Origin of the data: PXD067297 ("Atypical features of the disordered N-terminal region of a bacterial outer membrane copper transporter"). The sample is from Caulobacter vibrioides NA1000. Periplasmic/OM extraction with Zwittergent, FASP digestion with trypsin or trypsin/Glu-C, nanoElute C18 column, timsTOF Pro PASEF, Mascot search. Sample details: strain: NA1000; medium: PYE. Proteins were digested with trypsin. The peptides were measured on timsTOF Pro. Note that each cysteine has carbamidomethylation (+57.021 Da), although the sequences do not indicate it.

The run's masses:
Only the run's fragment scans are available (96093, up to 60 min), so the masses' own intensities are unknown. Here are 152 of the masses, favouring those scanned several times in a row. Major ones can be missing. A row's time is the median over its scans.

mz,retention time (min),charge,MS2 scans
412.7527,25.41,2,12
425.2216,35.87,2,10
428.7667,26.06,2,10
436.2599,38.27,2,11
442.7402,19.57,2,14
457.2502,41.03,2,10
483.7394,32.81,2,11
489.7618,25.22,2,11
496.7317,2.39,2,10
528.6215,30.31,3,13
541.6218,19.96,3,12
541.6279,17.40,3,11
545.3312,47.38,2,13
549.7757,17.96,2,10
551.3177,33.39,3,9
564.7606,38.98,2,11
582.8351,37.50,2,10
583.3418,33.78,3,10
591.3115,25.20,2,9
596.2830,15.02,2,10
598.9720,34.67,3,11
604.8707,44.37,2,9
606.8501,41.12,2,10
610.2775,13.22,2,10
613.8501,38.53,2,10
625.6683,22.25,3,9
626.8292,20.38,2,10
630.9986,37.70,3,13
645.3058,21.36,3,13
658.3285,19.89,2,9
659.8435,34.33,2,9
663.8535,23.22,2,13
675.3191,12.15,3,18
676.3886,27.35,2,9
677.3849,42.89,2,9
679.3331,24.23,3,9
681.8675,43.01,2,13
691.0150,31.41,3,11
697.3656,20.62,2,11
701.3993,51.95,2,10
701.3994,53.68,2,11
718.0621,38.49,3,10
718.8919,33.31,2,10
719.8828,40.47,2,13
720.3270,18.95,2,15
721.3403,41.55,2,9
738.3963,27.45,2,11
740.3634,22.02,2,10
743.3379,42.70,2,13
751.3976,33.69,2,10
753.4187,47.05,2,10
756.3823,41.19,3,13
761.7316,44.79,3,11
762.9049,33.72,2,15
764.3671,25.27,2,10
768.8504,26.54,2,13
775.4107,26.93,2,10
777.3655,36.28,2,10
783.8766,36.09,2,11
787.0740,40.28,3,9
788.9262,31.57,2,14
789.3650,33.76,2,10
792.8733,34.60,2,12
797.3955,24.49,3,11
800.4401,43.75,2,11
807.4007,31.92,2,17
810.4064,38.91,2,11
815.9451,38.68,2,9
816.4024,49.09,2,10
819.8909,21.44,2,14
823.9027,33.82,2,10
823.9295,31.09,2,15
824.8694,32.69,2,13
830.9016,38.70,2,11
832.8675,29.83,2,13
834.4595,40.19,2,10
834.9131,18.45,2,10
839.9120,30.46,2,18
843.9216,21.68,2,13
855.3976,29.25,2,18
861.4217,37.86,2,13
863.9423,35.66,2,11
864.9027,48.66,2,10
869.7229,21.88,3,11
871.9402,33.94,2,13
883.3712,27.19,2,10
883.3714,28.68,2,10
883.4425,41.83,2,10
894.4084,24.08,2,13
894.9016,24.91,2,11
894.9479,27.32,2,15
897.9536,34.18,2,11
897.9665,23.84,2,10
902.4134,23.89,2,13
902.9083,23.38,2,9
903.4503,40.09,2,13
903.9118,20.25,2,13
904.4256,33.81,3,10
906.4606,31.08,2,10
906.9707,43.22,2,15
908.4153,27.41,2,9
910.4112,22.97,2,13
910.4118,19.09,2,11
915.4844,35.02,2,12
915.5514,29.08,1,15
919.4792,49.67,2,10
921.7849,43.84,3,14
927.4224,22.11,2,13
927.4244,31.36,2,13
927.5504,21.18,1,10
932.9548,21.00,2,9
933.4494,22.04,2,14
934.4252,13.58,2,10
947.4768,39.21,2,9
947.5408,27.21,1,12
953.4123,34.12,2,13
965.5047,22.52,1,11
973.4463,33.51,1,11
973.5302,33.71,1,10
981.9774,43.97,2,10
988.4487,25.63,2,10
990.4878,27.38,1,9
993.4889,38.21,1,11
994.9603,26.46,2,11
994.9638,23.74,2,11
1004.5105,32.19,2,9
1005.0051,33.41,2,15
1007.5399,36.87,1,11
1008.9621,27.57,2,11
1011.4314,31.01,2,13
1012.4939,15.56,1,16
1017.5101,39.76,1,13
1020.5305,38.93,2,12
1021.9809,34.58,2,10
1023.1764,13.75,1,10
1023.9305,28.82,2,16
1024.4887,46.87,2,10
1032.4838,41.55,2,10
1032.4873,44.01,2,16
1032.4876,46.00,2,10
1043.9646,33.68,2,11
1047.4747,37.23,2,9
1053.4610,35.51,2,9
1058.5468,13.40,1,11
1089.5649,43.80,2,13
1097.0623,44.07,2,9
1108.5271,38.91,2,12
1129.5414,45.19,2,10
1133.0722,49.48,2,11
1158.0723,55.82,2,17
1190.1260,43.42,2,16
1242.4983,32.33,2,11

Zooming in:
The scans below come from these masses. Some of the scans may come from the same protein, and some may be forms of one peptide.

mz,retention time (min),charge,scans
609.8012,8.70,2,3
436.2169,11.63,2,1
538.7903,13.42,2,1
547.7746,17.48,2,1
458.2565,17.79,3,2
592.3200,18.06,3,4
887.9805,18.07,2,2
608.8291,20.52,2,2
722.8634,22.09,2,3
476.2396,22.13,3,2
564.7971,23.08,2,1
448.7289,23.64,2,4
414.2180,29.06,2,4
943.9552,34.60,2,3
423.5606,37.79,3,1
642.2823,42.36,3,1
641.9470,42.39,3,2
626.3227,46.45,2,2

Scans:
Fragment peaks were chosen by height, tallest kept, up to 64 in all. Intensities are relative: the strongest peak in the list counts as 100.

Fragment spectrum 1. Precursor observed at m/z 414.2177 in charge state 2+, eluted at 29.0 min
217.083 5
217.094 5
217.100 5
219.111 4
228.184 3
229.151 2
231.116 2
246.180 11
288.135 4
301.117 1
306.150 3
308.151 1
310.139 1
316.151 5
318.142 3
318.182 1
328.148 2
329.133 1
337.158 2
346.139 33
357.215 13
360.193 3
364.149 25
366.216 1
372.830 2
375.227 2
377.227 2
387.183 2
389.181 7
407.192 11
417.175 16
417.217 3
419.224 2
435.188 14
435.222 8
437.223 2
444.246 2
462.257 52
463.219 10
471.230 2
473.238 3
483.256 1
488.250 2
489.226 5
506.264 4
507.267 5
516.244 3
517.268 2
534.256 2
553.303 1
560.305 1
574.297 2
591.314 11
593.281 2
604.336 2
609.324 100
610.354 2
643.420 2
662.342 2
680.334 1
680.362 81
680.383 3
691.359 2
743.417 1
Interpretation: FAFSEVK, confident
Source protein: Methylglutaconyl-CoA hydratase (CCNA_02251, A0A0H3CA75)
Fragment ions: [(609.324, "y5"), (680.362, "y6"), (462.257, "y4"), (346.139, "internal-FSE-H2O"), (364.149, "internal-FSE"), (435.188, "internal-AFSE"), (357.215, "y3-H2O"), (246.180, "y2"), (591.314, "y5-H2O"), (463.219, "internal-FSEV"), (217.083, "internal-SE"), (316.151, "internal-SEV"), (219.111, "b2"), (375.227, "y3"), (444.246, "y4-H2O"), (662.342, "y6-H2O"), (229.151, "y2-NH3")]

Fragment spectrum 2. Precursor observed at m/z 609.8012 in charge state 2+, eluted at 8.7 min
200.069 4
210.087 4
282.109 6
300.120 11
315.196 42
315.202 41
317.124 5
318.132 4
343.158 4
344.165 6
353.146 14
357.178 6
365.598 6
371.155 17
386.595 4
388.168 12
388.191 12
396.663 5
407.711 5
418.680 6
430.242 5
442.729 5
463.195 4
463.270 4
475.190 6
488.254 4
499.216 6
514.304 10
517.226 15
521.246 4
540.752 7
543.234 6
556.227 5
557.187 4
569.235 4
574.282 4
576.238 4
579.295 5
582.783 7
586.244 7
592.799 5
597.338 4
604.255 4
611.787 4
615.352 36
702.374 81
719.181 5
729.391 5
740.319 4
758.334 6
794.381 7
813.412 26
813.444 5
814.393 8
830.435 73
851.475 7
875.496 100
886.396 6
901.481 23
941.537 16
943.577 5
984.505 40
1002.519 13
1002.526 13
Interpretation: unassigned

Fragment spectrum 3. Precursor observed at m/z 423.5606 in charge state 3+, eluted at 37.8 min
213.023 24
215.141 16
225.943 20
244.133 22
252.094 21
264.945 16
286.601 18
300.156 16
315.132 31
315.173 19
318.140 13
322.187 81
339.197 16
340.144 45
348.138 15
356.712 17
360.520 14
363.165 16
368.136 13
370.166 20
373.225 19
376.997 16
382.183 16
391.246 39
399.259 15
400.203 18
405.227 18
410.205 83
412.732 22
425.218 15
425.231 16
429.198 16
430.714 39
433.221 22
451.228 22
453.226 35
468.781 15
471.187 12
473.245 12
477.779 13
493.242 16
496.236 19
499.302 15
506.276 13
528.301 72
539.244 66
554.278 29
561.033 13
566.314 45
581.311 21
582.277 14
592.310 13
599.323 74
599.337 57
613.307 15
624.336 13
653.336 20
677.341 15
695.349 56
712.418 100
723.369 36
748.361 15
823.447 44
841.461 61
Interpretation: QDALELAHMLK, confident
Source protein: Methylglutaconyl-CoA hydratase (CCNA_02251, A0A0H3CA75)
Fragment ions: [(712.418, "y6"), (410.205, "b4-H2O"), (322.187, "internal-LAH"), (528.301, "y4"), (539.244, "b5-H2O"), (841.461, "y7"), (599.337, "y5"), (340.144, "internal-AHM"), (823.447, "y7-H2O"), (430.714, "b8-H2O^2"), (391.246, "y3"), (723.369, "b7-H2O"), (315.132, "b3"), (496.236, "b9-H2O^2"), (356.712, "y6^2"), (300.156, "internal-DAL"), (429.198, "internal-DALE"), (468.781, "y8-H2O^2"), (477.779, "y8^2")]

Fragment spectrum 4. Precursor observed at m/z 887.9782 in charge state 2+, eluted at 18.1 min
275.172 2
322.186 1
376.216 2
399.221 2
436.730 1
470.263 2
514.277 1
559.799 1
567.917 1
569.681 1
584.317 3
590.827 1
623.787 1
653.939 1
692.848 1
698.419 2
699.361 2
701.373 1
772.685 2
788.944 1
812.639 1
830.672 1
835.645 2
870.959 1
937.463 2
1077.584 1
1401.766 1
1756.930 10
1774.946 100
Interpretation: VKLENDHEIIAHTAGK, probable
Source protein: Translation initiation factor IF-1 (infA, Q9A5V4)
Fragment ions: [(584.317, "y6"), (376.216, "y4"), (275.172, "y3"), (470.263, "y9^2"), (699.361, "b6")]

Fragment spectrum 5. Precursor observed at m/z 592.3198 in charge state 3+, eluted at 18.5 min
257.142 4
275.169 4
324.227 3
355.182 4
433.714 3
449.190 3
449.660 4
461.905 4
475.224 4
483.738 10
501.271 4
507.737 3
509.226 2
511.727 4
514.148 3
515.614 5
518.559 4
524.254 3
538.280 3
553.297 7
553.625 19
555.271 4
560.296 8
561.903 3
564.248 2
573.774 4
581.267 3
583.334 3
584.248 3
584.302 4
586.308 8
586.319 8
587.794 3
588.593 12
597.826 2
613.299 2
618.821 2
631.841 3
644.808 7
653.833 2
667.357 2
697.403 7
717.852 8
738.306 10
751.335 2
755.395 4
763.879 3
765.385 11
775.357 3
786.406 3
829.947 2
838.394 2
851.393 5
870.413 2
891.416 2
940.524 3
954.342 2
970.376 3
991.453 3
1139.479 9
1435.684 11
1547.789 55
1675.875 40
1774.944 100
Interpretation: VKLENDHEIIAHTAGK, probable
Source protein: Translation initiation factor IF-1 (infA, Q9A5V4)
Fragment ions: [(1774.944, "precursor"), (1547.789, "y14"), (1675.875, "y15"), (765.385, "y14-H2O^2"), (717.852, "y13^2"), (586.319, "precursor-H2O^3"), (697.403, "y7"), (644.808, "y12-NH3^2"), (257.142, "y5^2"), (275.169, "y3"), (324.227, "b3-NH3"), (631.841, "b11^2"), (587.794, "y11-NH3^2"), (786.406, "b14^2")]

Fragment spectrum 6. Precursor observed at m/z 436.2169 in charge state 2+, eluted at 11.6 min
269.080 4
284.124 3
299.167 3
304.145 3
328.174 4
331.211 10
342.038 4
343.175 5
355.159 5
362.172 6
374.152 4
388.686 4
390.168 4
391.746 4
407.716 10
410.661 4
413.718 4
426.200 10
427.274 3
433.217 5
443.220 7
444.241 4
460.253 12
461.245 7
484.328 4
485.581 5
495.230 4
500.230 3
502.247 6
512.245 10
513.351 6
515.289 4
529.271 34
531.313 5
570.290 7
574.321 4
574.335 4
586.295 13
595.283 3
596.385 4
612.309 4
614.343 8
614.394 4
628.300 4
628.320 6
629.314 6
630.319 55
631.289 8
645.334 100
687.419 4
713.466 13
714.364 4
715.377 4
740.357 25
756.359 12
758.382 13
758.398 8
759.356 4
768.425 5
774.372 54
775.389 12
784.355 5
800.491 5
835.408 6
Interpretation: PEGQEGVR, confident
Source protein: Methylglutaconyl-CoA hydratase (CCNA_02251, A0A0H3CA75)
Fragment ions: [(645.334, "y6"), (774.372, "y7"), (460.253, "y4"), (756.359, "y7-H2O"), (331.211, "y3"), (443.220, "y4-NH3"), (628.300, "y6-NH3"), (284.124, "b3")]

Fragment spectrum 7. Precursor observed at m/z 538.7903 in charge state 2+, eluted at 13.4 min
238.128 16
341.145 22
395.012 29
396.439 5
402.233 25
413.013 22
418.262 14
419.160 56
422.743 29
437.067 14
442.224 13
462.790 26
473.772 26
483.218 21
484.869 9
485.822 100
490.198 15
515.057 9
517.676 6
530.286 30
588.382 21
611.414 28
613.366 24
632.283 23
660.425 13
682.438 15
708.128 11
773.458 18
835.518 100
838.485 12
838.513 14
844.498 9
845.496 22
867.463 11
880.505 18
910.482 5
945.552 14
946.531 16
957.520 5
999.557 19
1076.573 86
Interpretation: MTADAALQKK, confident
Source protein: Uncharacterized protein (CCNA_02026, A0A0H3CAX9)
Fragment ions: [(419.160, "b4"), (530.286, "precursor-NH3^2"), (422.743, "y8^2"), (773.458, "y7"), (490.198, "b5"), (945.552, "y9"), (844.498, "y8")]

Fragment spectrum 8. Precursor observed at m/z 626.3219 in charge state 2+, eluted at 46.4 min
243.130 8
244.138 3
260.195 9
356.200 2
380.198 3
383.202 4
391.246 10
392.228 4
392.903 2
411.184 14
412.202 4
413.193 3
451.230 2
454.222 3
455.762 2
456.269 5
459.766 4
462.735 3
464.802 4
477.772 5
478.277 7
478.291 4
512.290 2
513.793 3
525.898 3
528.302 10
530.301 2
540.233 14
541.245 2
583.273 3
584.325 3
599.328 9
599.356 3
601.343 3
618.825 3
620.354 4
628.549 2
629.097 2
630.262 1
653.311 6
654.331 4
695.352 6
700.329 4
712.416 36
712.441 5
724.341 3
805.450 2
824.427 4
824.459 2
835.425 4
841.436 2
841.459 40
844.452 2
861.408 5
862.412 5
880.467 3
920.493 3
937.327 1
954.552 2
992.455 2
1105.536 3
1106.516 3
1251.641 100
Against scan 3, the neutral mass is about 17.03 Da lighter. The peaks in common include scan 3's y4, y5, y6, y7 and y8^2.
Interpretation: (-17.03)-QDALELAHMLK, confident
Source protein: Methylglutaconyl-CoA hydratase (CCNA_02251, A0A0H3CA75)
Fragment ions: [(1251.641, "precursor"), (841.459, "y7"), (712.416, "y6"), (540.233, "b5"), (411.184, "b4"), (528.302, "y4"), (260.195, "y2"), (599.328, "y5"), (653.311, "b6"), (477.772, "y8^2"), (861.408, "b8"), (824.427, "y7-NH3"), (724.341, "b7"), (1105.536, "b10"), (451.230, "internal-ELAH"), (992.455, "b9"), (954.552, "y8")]

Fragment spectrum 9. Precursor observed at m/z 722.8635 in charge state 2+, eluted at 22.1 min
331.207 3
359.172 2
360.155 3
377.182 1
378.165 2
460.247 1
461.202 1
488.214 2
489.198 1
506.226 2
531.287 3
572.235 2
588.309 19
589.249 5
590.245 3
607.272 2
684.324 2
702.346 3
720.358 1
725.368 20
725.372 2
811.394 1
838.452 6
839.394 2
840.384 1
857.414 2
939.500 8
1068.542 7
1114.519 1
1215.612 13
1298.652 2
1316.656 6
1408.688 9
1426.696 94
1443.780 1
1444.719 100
Interpretation: QTFETLHGAEGVR, confident
Source protein: Methylglutaconyl-CoA hydratase (CCNA_02251, A0A0H3CA75)
Fragment ions: [(1444.719, "precursor"), (725.368, "y7"), (588.309, "y6"), (1215.612, "y11"), (939.500, "y9"), (1068.542, "y10"), (1316.656, "y12"), (838.452, "y8"), (331.207, "y3"), (702.346, "b6-H2O"), (531.287, "y5"), (590.245, "b5-NH3"), (360.155, "b3-NH3"), (857.414, "b7"), (607.272, "b5"), (506.226, "b4"), (488.214, "b4-H2O"), (378.165, "internal-TFE"), (1298.652, "y12-H2O"), (359.172, "b3-H2O"), (489.198, "b4-NH3"), (840.384, "b7-NH3"), (460.247, "y4"), (720.358, "b6"), (1114.519, "b10"), (377.182, "b3")]

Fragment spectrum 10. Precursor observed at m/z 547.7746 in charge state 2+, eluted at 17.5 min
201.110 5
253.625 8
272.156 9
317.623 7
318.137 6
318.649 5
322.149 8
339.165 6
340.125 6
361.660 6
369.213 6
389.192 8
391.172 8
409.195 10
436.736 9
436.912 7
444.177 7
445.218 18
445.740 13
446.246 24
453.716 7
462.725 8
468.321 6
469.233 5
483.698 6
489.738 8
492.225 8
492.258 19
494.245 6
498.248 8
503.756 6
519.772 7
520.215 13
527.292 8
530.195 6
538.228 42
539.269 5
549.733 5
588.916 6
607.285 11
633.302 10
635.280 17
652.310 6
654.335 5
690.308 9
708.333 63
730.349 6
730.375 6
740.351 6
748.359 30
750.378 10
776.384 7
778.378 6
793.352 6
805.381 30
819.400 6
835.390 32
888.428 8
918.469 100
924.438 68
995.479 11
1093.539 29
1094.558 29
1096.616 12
Interpretation: VAPSHSEPLSA, confident
Source protein: Conserved hypothetical membrane protein (CCNA_03540, A0A0H3CCH9)
Fragment ions: [(918.469, "b9"), (924.438, "y9"), (708.333, "b7"), (538.228, "internal-PSHSE"), (805.381, "b8"), (492.258, "b5"), (635.280, "internal-PSHSEP"), (995.479, "y10"), (272.156, "y3-H2O"), (322.149, "internal-PSH"), (462.725, "y9^2"), (498.248, "y10^2"), (453.716, "y9-H2O^2"), (494.245, "b10-H2O^2"), (740.351, "y7"), (369.213, "y4-H2O"), (539.269, "precursor-NH3^2")]

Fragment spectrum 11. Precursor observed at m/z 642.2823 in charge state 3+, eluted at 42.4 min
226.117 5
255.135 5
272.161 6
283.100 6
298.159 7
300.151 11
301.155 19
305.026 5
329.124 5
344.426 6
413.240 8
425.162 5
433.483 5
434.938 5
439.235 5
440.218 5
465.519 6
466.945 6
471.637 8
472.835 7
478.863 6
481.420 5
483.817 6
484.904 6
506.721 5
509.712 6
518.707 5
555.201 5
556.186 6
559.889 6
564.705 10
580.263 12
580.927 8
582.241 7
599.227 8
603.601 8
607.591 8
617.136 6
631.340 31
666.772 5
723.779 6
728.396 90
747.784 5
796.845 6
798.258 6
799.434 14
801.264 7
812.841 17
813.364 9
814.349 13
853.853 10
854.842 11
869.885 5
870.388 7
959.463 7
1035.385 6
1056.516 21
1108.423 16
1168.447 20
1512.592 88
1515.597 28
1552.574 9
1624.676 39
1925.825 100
Interpretation: DALIAEM(+15.99)APCAPGAIGDAK and a calcium ion in place of two protons (+37.947 Da), position not fixed by the fragments, possible
Source protein: Methylglutaconyl-CoA hydratase (CCNA_02251, A0A0H3CA75), if the peptide is right
Fragment ions: [(728.396, "y8"), (1512.592, "y15"), (631.340, "y7"), (1056.516, "y11"), (1108.423, "b10-H2O"), (799.434, "y9"), (580.263, "y17^3"), (300.151, "b3"), (813.364, "y16^2"), (413.240, "b4"), (959.463, "y10"), (870.388, "y17^2 iso1"), (272.161, "a3"), (226.117, "internal-APG"), (869.885, "y17^2")]

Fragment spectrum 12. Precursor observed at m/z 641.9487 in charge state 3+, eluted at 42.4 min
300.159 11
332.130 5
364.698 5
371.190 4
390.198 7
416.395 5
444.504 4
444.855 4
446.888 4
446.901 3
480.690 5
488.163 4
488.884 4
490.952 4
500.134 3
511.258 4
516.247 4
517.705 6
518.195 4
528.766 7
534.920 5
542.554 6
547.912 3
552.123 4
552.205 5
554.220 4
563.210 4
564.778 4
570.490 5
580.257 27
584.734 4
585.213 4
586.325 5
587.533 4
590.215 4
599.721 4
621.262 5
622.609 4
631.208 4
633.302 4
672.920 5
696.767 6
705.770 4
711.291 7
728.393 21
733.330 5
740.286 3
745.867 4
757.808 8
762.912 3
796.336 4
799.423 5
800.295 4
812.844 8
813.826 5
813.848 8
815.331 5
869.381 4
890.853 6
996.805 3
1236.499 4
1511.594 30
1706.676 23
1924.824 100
Interpretation: DALIAEMAPCAPGAIGDAK, carrying an iron(III) ion in place of three protons (+52.911 Da) at an undetermined site, possible
Source protein: Methylglutaconyl-CoA hydratase (CCNA_02251, A0A0H3CA75), if the peptide is right
Fragment ions: [(1511.594, "y15"), (1706.676, "b17"), (728.393, "y8"), (300.159, "b3"), (812.844, "y16^2"), (528.766, "y11^2"), (390.198, "y4"), (799.423, "y9"), (364.698, "y8^2"), (869.381, "y17^2")]

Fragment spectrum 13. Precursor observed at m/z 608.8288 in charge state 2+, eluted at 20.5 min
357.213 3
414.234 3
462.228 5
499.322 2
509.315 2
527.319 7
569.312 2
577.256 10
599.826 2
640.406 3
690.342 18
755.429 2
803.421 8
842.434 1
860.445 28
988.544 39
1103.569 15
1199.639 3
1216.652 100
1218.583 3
Interpretation: LDKGLIDESAR, confident
Source protein: Methylglutaconyl-CoA hydratase (CCNA_02251, A0A0H3CA75)
Fragment ions: [(1216.652, "precursor"), (988.544, "y9"), (860.445, "y8"), (690.342, "y6"), (1103.569, "y10"), (577.256, "y5"), (803.421, "y7"), (527.319, "b5"), (462.228, "y4"), (640.406, "b6"), (414.234, "b4"), (357.213, "b3"), (755.429, "b7"), (499.322, "a5"), (599.826, "precursor-H2O^2"), (842.434, "y8-H2O")]

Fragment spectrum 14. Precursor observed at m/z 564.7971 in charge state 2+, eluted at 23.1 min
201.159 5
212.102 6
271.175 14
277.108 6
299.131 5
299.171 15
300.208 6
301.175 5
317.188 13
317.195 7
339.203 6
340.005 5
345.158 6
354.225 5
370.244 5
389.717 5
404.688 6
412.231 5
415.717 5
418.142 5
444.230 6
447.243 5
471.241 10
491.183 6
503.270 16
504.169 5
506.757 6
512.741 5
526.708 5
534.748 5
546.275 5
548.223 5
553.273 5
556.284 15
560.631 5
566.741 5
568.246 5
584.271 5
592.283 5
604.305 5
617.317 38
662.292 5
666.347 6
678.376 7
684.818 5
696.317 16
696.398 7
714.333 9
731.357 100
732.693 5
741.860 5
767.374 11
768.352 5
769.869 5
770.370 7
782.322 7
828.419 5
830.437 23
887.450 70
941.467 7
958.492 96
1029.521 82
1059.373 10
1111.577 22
Interpretation: VAAGVNNWAAR, probable
Fragment ions: [(731.357, "y6"), (958.492, "y9"), (1029.521, "y10"), (887.450, "y8"), (617.317, "y5"), (830.437, "y7"), (503.270, "y4"), (556.284, "precursor-NH3^2"), (299.171, "b4"), (271.175, "a4"), (471.241, "y9-NH3^2"), (714.333, "y6-NH3"), (941.467, "y9-NH3"), (317.195, "y3"), (444.230, "y8^2"), (506.757, "y10-NH3^2"), (415.717, "y7^2")]

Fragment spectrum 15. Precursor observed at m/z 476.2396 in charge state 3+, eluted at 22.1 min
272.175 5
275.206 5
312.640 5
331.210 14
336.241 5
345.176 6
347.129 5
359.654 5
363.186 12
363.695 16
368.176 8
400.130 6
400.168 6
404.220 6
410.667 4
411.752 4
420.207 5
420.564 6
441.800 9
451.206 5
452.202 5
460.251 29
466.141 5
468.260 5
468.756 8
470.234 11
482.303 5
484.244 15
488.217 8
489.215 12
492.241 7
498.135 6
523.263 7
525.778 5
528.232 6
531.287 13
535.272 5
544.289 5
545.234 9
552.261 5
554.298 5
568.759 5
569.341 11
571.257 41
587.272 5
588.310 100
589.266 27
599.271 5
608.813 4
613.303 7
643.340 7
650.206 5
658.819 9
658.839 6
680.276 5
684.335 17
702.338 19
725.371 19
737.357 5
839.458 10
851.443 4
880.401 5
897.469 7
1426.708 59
Relative to scan 9, this peptide measures about 18.02 Da lighter. Recurring here: that scan's y3, y4, y5, y6 and y7. Shifted by that mass: that scan's b5 to 589.266, b6 to 702.338.
Interpretation: QTFET(-18.01)LHGAEGVR, possible; or QTFE(-18.01)TLHGAEGVR, unlikely; or QT(-18.01)FETLHGAEGVR, unlikely
Source protein: Methylglutaconyl-CoA hydratase (CCNA_02251, A0A0H3CA75)
Fragment ions under the best match: [(588.310, "y6"), (1426.708, "precursor"), (571.257, "b5-H2O"), (460.251, "y4"), (589.266, "b5"), (725.371, "y7"), (702.338, "b6"), (684.335, "b6-H2O"), (484.244, "b9^2"), (331.210, "y3"), (531.287, "y5"), (363.186, "y7^2"), (470.234, "precursor-H2O^3"), (488.217, "b4-H2O"), (525.778, "y10^2"), (568.759, "b11-NH3^2"), (420.207, "b7^2")]

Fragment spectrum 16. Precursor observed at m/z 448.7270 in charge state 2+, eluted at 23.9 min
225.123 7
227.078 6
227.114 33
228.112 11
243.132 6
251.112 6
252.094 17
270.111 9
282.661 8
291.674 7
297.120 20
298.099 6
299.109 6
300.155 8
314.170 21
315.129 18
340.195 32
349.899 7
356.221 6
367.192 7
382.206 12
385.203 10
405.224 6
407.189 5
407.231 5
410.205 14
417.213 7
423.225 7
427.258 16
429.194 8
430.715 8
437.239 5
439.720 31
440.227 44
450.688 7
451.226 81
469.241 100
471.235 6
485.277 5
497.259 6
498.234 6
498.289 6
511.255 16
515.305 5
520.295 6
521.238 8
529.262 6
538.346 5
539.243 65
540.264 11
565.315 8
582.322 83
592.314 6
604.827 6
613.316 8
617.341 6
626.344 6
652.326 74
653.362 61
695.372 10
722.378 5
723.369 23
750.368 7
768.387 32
Compared with scan 3, the neutral mass is about 372.22 Da lighter. Recurring here: scan 3's b3. Shifted by that mass: scan 3's y5 to 227.114 (y2 here), y6 to 340.195 (y3 here), y7 to 469.241 (y4 here).
Interpretation: QDALELAH, confident
Source protein: Methylglutaconyl-CoA hydratase (CCNA_02251, A0A0H3CA75)
Fragment ions: [(469.241, "y4"), (582.322, "y5"), (451.226, "y4-H2O"), (652.326, "b6-H2O"), (539.243, "b5-H2O"), (653.362, "y6"), (227.114, "y2"), (340.195, "y3"), (768.387, "y7"), (439.720, "precursor-H2O^2"), (723.369, "b7-H2O"), (314.170, "internal-ALE"), (297.120, "b3-H2O"), (315.129, "b3"), (410.205, "b4-H2O"), (429.194, "internal-DALE"), (300.155, "internal-DAL"), (282.661, "y5-H2O^2"), (225.123, "internal-LE-H2O"), (750.368, "y7-H2O"), (298.099, "b3-NH3"), (243.132, "internal-LE")]

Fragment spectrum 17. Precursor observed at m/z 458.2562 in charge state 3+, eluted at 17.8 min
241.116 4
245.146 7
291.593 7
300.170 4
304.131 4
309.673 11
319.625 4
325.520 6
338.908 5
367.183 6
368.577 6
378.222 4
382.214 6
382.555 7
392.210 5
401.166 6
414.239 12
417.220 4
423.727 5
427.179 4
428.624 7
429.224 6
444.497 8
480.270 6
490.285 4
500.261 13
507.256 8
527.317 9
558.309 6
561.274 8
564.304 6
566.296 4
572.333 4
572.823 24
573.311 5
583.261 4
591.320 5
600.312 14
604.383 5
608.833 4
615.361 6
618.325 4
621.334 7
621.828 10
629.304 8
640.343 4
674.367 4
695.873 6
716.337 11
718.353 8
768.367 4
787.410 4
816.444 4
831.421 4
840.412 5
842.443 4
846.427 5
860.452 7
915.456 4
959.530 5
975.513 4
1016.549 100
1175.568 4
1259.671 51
Compared with scan 13, the neutral mass is about 156.10 Da heavier. Shared peaks include scan 13's b4 and b5. Moved by the same mass: scan 13's y4 to 618.325 (y5 here), y6 to 846.427 (y7 here), y7 to 959.530 (y8 here), y8 to 1016.549 (y9 here), y10 to 1259.671 (y11 here).
Interpretation: LDKGLIDESARR, confident
Source protein: Methylglutaconyl-CoA hydratase (CCNA_02251, A0A0H3CA75)
Fragment ions: [(1016.549, "y9"), (1259.671, "y11"), (572.823, "y10^2"), (600.312, "y5-H2O"), (500.261, "y9-NH3^2"), (414.239, "b4"), (309.673, "y5^2"), (716.337, "y6-NH3"), (621.828, "y11-NH3^2"), (527.317, "b5"), (621.334, "y11-H2O^2"), (245.146, "y4^2"), (367.183, "y6^2"), (564.304, "y10-NH3^2"), (480.270, "y8^2"), (423.727, "y7^2"), (591.320, "b11-NH3^2"), (846.427, "y7"), (959.530, "y8"), (378.222, "b7^2"), (618.325, "y5")]

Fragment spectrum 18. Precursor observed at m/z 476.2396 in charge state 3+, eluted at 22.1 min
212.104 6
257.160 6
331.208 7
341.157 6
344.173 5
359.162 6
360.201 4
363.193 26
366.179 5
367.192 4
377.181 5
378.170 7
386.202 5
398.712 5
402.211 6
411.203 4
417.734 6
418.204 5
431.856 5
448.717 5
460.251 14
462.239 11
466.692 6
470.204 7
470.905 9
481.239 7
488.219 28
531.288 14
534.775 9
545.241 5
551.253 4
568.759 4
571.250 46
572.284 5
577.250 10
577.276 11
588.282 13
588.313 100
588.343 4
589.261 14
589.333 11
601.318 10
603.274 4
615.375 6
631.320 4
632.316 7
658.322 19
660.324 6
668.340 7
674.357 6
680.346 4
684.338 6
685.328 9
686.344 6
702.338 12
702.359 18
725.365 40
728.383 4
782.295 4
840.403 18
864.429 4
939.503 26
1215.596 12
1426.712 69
Relative to scan 9, this peptide measures about 18.02 Da lighter. Shared peaks include scan 9's y3, y4, y5, y6, y7, y9 and y11. Moved by the same mass: scan 9's b4 to 488.219, b5 to 589.261, b6 to 702.338.
Interpretation: QT(-18.01)FETLHGAEGVR, likely
Source protein: Methylglutaconyl-CoA hydratase (CCNA_02251, A0A0H3CA75), if the peptide is right
Fragment ions: [(588.313, "y6"), (1426.712, "precursor"), (571.250, "b5-H2O"), (725.365, "y7"), (488.219, "b4"), (939.503, "y9"), (363.193, "y7^2"), (589.261, "b5"), (531.288, "y5"), (460.251, "y4"), (702.338, "b6"), (1215.596, "y11"), (577.276, "b11^2"), (534.775, "y10^2"), (685.328, "b6-NH3"), (481.239, "internal-ETLH"), (331.208, "y3"), (470.204, "b4-H2O"), (684.338, "b6-H2O"), (257.160, "y2-NH3"), (212.104, "b2"), (341.157, "b3-H2O"), (448.717, "b8^2"), (411.203, "b7-H2O^2"), (568.759, "b11-NH3^2")]

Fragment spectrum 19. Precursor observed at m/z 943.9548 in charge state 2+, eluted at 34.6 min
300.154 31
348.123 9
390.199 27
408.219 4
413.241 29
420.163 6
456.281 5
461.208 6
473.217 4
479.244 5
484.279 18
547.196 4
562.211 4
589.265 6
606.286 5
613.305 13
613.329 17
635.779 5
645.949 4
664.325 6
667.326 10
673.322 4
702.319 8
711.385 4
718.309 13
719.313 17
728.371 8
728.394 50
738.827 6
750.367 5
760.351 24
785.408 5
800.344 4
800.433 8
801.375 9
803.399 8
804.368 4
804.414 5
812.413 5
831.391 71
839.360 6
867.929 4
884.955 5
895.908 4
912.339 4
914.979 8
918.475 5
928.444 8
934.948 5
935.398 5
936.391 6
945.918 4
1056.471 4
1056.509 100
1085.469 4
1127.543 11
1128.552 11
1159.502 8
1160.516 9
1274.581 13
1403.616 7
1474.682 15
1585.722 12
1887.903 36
Interpretation: DALIAEM(+15.99)APCAPGAIGDAK, confident
Source protein: Methylglutaconyl-CoA hydratase (CCNA_02251, A0A0H3CA75)
Fragment ions: [(1056.509, "y11"), (831.391, "b8"), (728.394, "y8"), (300.154, "b3"), (413.241, "b4"), (390.199, "y4"), (760.351, "b7"), (484.279, "b5"), (613.329, "b6"), (1474.682, "y15"), (1274.581, "y13"), (1128.552, "y12 iso1"), (1127.543, "y12"), (348.123, "internal-AEM(+15.99)"), (1159.502, "b11"), (702.319, "y14^2"), (928.444, "b9"), (803.399, "a8"), (1403.616, "y14"), (461.208, "internal-IAEM(+15.99)"), (456.281, "a5"), (934.948, "precursor-H2O^2")]

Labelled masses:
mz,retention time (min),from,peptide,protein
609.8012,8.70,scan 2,unknown,-
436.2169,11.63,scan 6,PEGQEGVR,Methylglutaconyl-CoA hydratase (A0A0H3CA75)
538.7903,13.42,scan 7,MTADAALQKK,Uncharacterized protein (A0A0H3CAX9)
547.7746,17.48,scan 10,VAPSHSEPLSA,Conserved hypothetical membrane protein (A0A0H3CCH9)
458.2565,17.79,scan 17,LDKGLIDESARR,Methylglutaconyl-CoA hydratase (A0A0H3CA75)
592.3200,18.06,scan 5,VKLENDHEIIAHTAGK,infA
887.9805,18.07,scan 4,VKLENDHEIIAHTAGK,infA
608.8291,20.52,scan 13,LDKGLIDESAR,Methylglutaconyl-CoA hydratase (A0A0H3CA75)
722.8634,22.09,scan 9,QTFETLHGAEGVR,Methylglutaconyl-CoA hydratase (A0A0H3CA75)
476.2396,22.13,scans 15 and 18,QT(-18.01)FETLHGAEGVR (uncertain),"Methylglutaconyl-CoA hydratase (A0A0H3CA75), if the peptide is right"
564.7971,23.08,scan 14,VAAGVNNWAAR,-
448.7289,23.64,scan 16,QDALELAH,Methylglutaconyl-CoA hydratase (A0A0H3CA75)
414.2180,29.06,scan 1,FAFSEVK,Methylglutaconyl-CoA hydratase (A0A0H3CA75)
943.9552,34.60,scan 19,DALIAEM(+15.99)APCAPGAIGDAK,Methylglutaconyl-CoA hydratase (A0A0H3CA75)
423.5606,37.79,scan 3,QDALELAHMLK,Methylglutaconyl-CoA hydratase (A0A0H3CA75)
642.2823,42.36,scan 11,DALIAEM(+15.99)APCAPGAIGDAK with a calcium ion in place of two protons (+37.947 Da) (unlocalised) (only a guess),"Methylglutaconyl-CoA hydratase (A0A0H3CA75), if the peptide is right"
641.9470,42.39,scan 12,DALIAEMAPCAPGAIGDAK with an iron(III) ion in place of three protons (+52.911 Da) (unlocalised) (only a guess),"Methylglutaconyl-CoA hydratase (A0A0H3CA75), if the peptide is right"
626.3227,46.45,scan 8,(-17.03)-QDALELAHMLK,Methylglutaconyl-CoA hydratase (A0A0H3CA75)

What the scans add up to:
- Scans 1, 3, 6, 8, 9, 13, 15, 16, 17 and 19: 8 peptides of Methylglutaconyl-CoA hydratase (CCNA_02251, A0A0H3CA75). These scans cover residues 55-67, 100-110, 149-155, 212-230, 241-252 and 260-267 of its 279 residues. Scans 11, 12 and 18 may belong here too.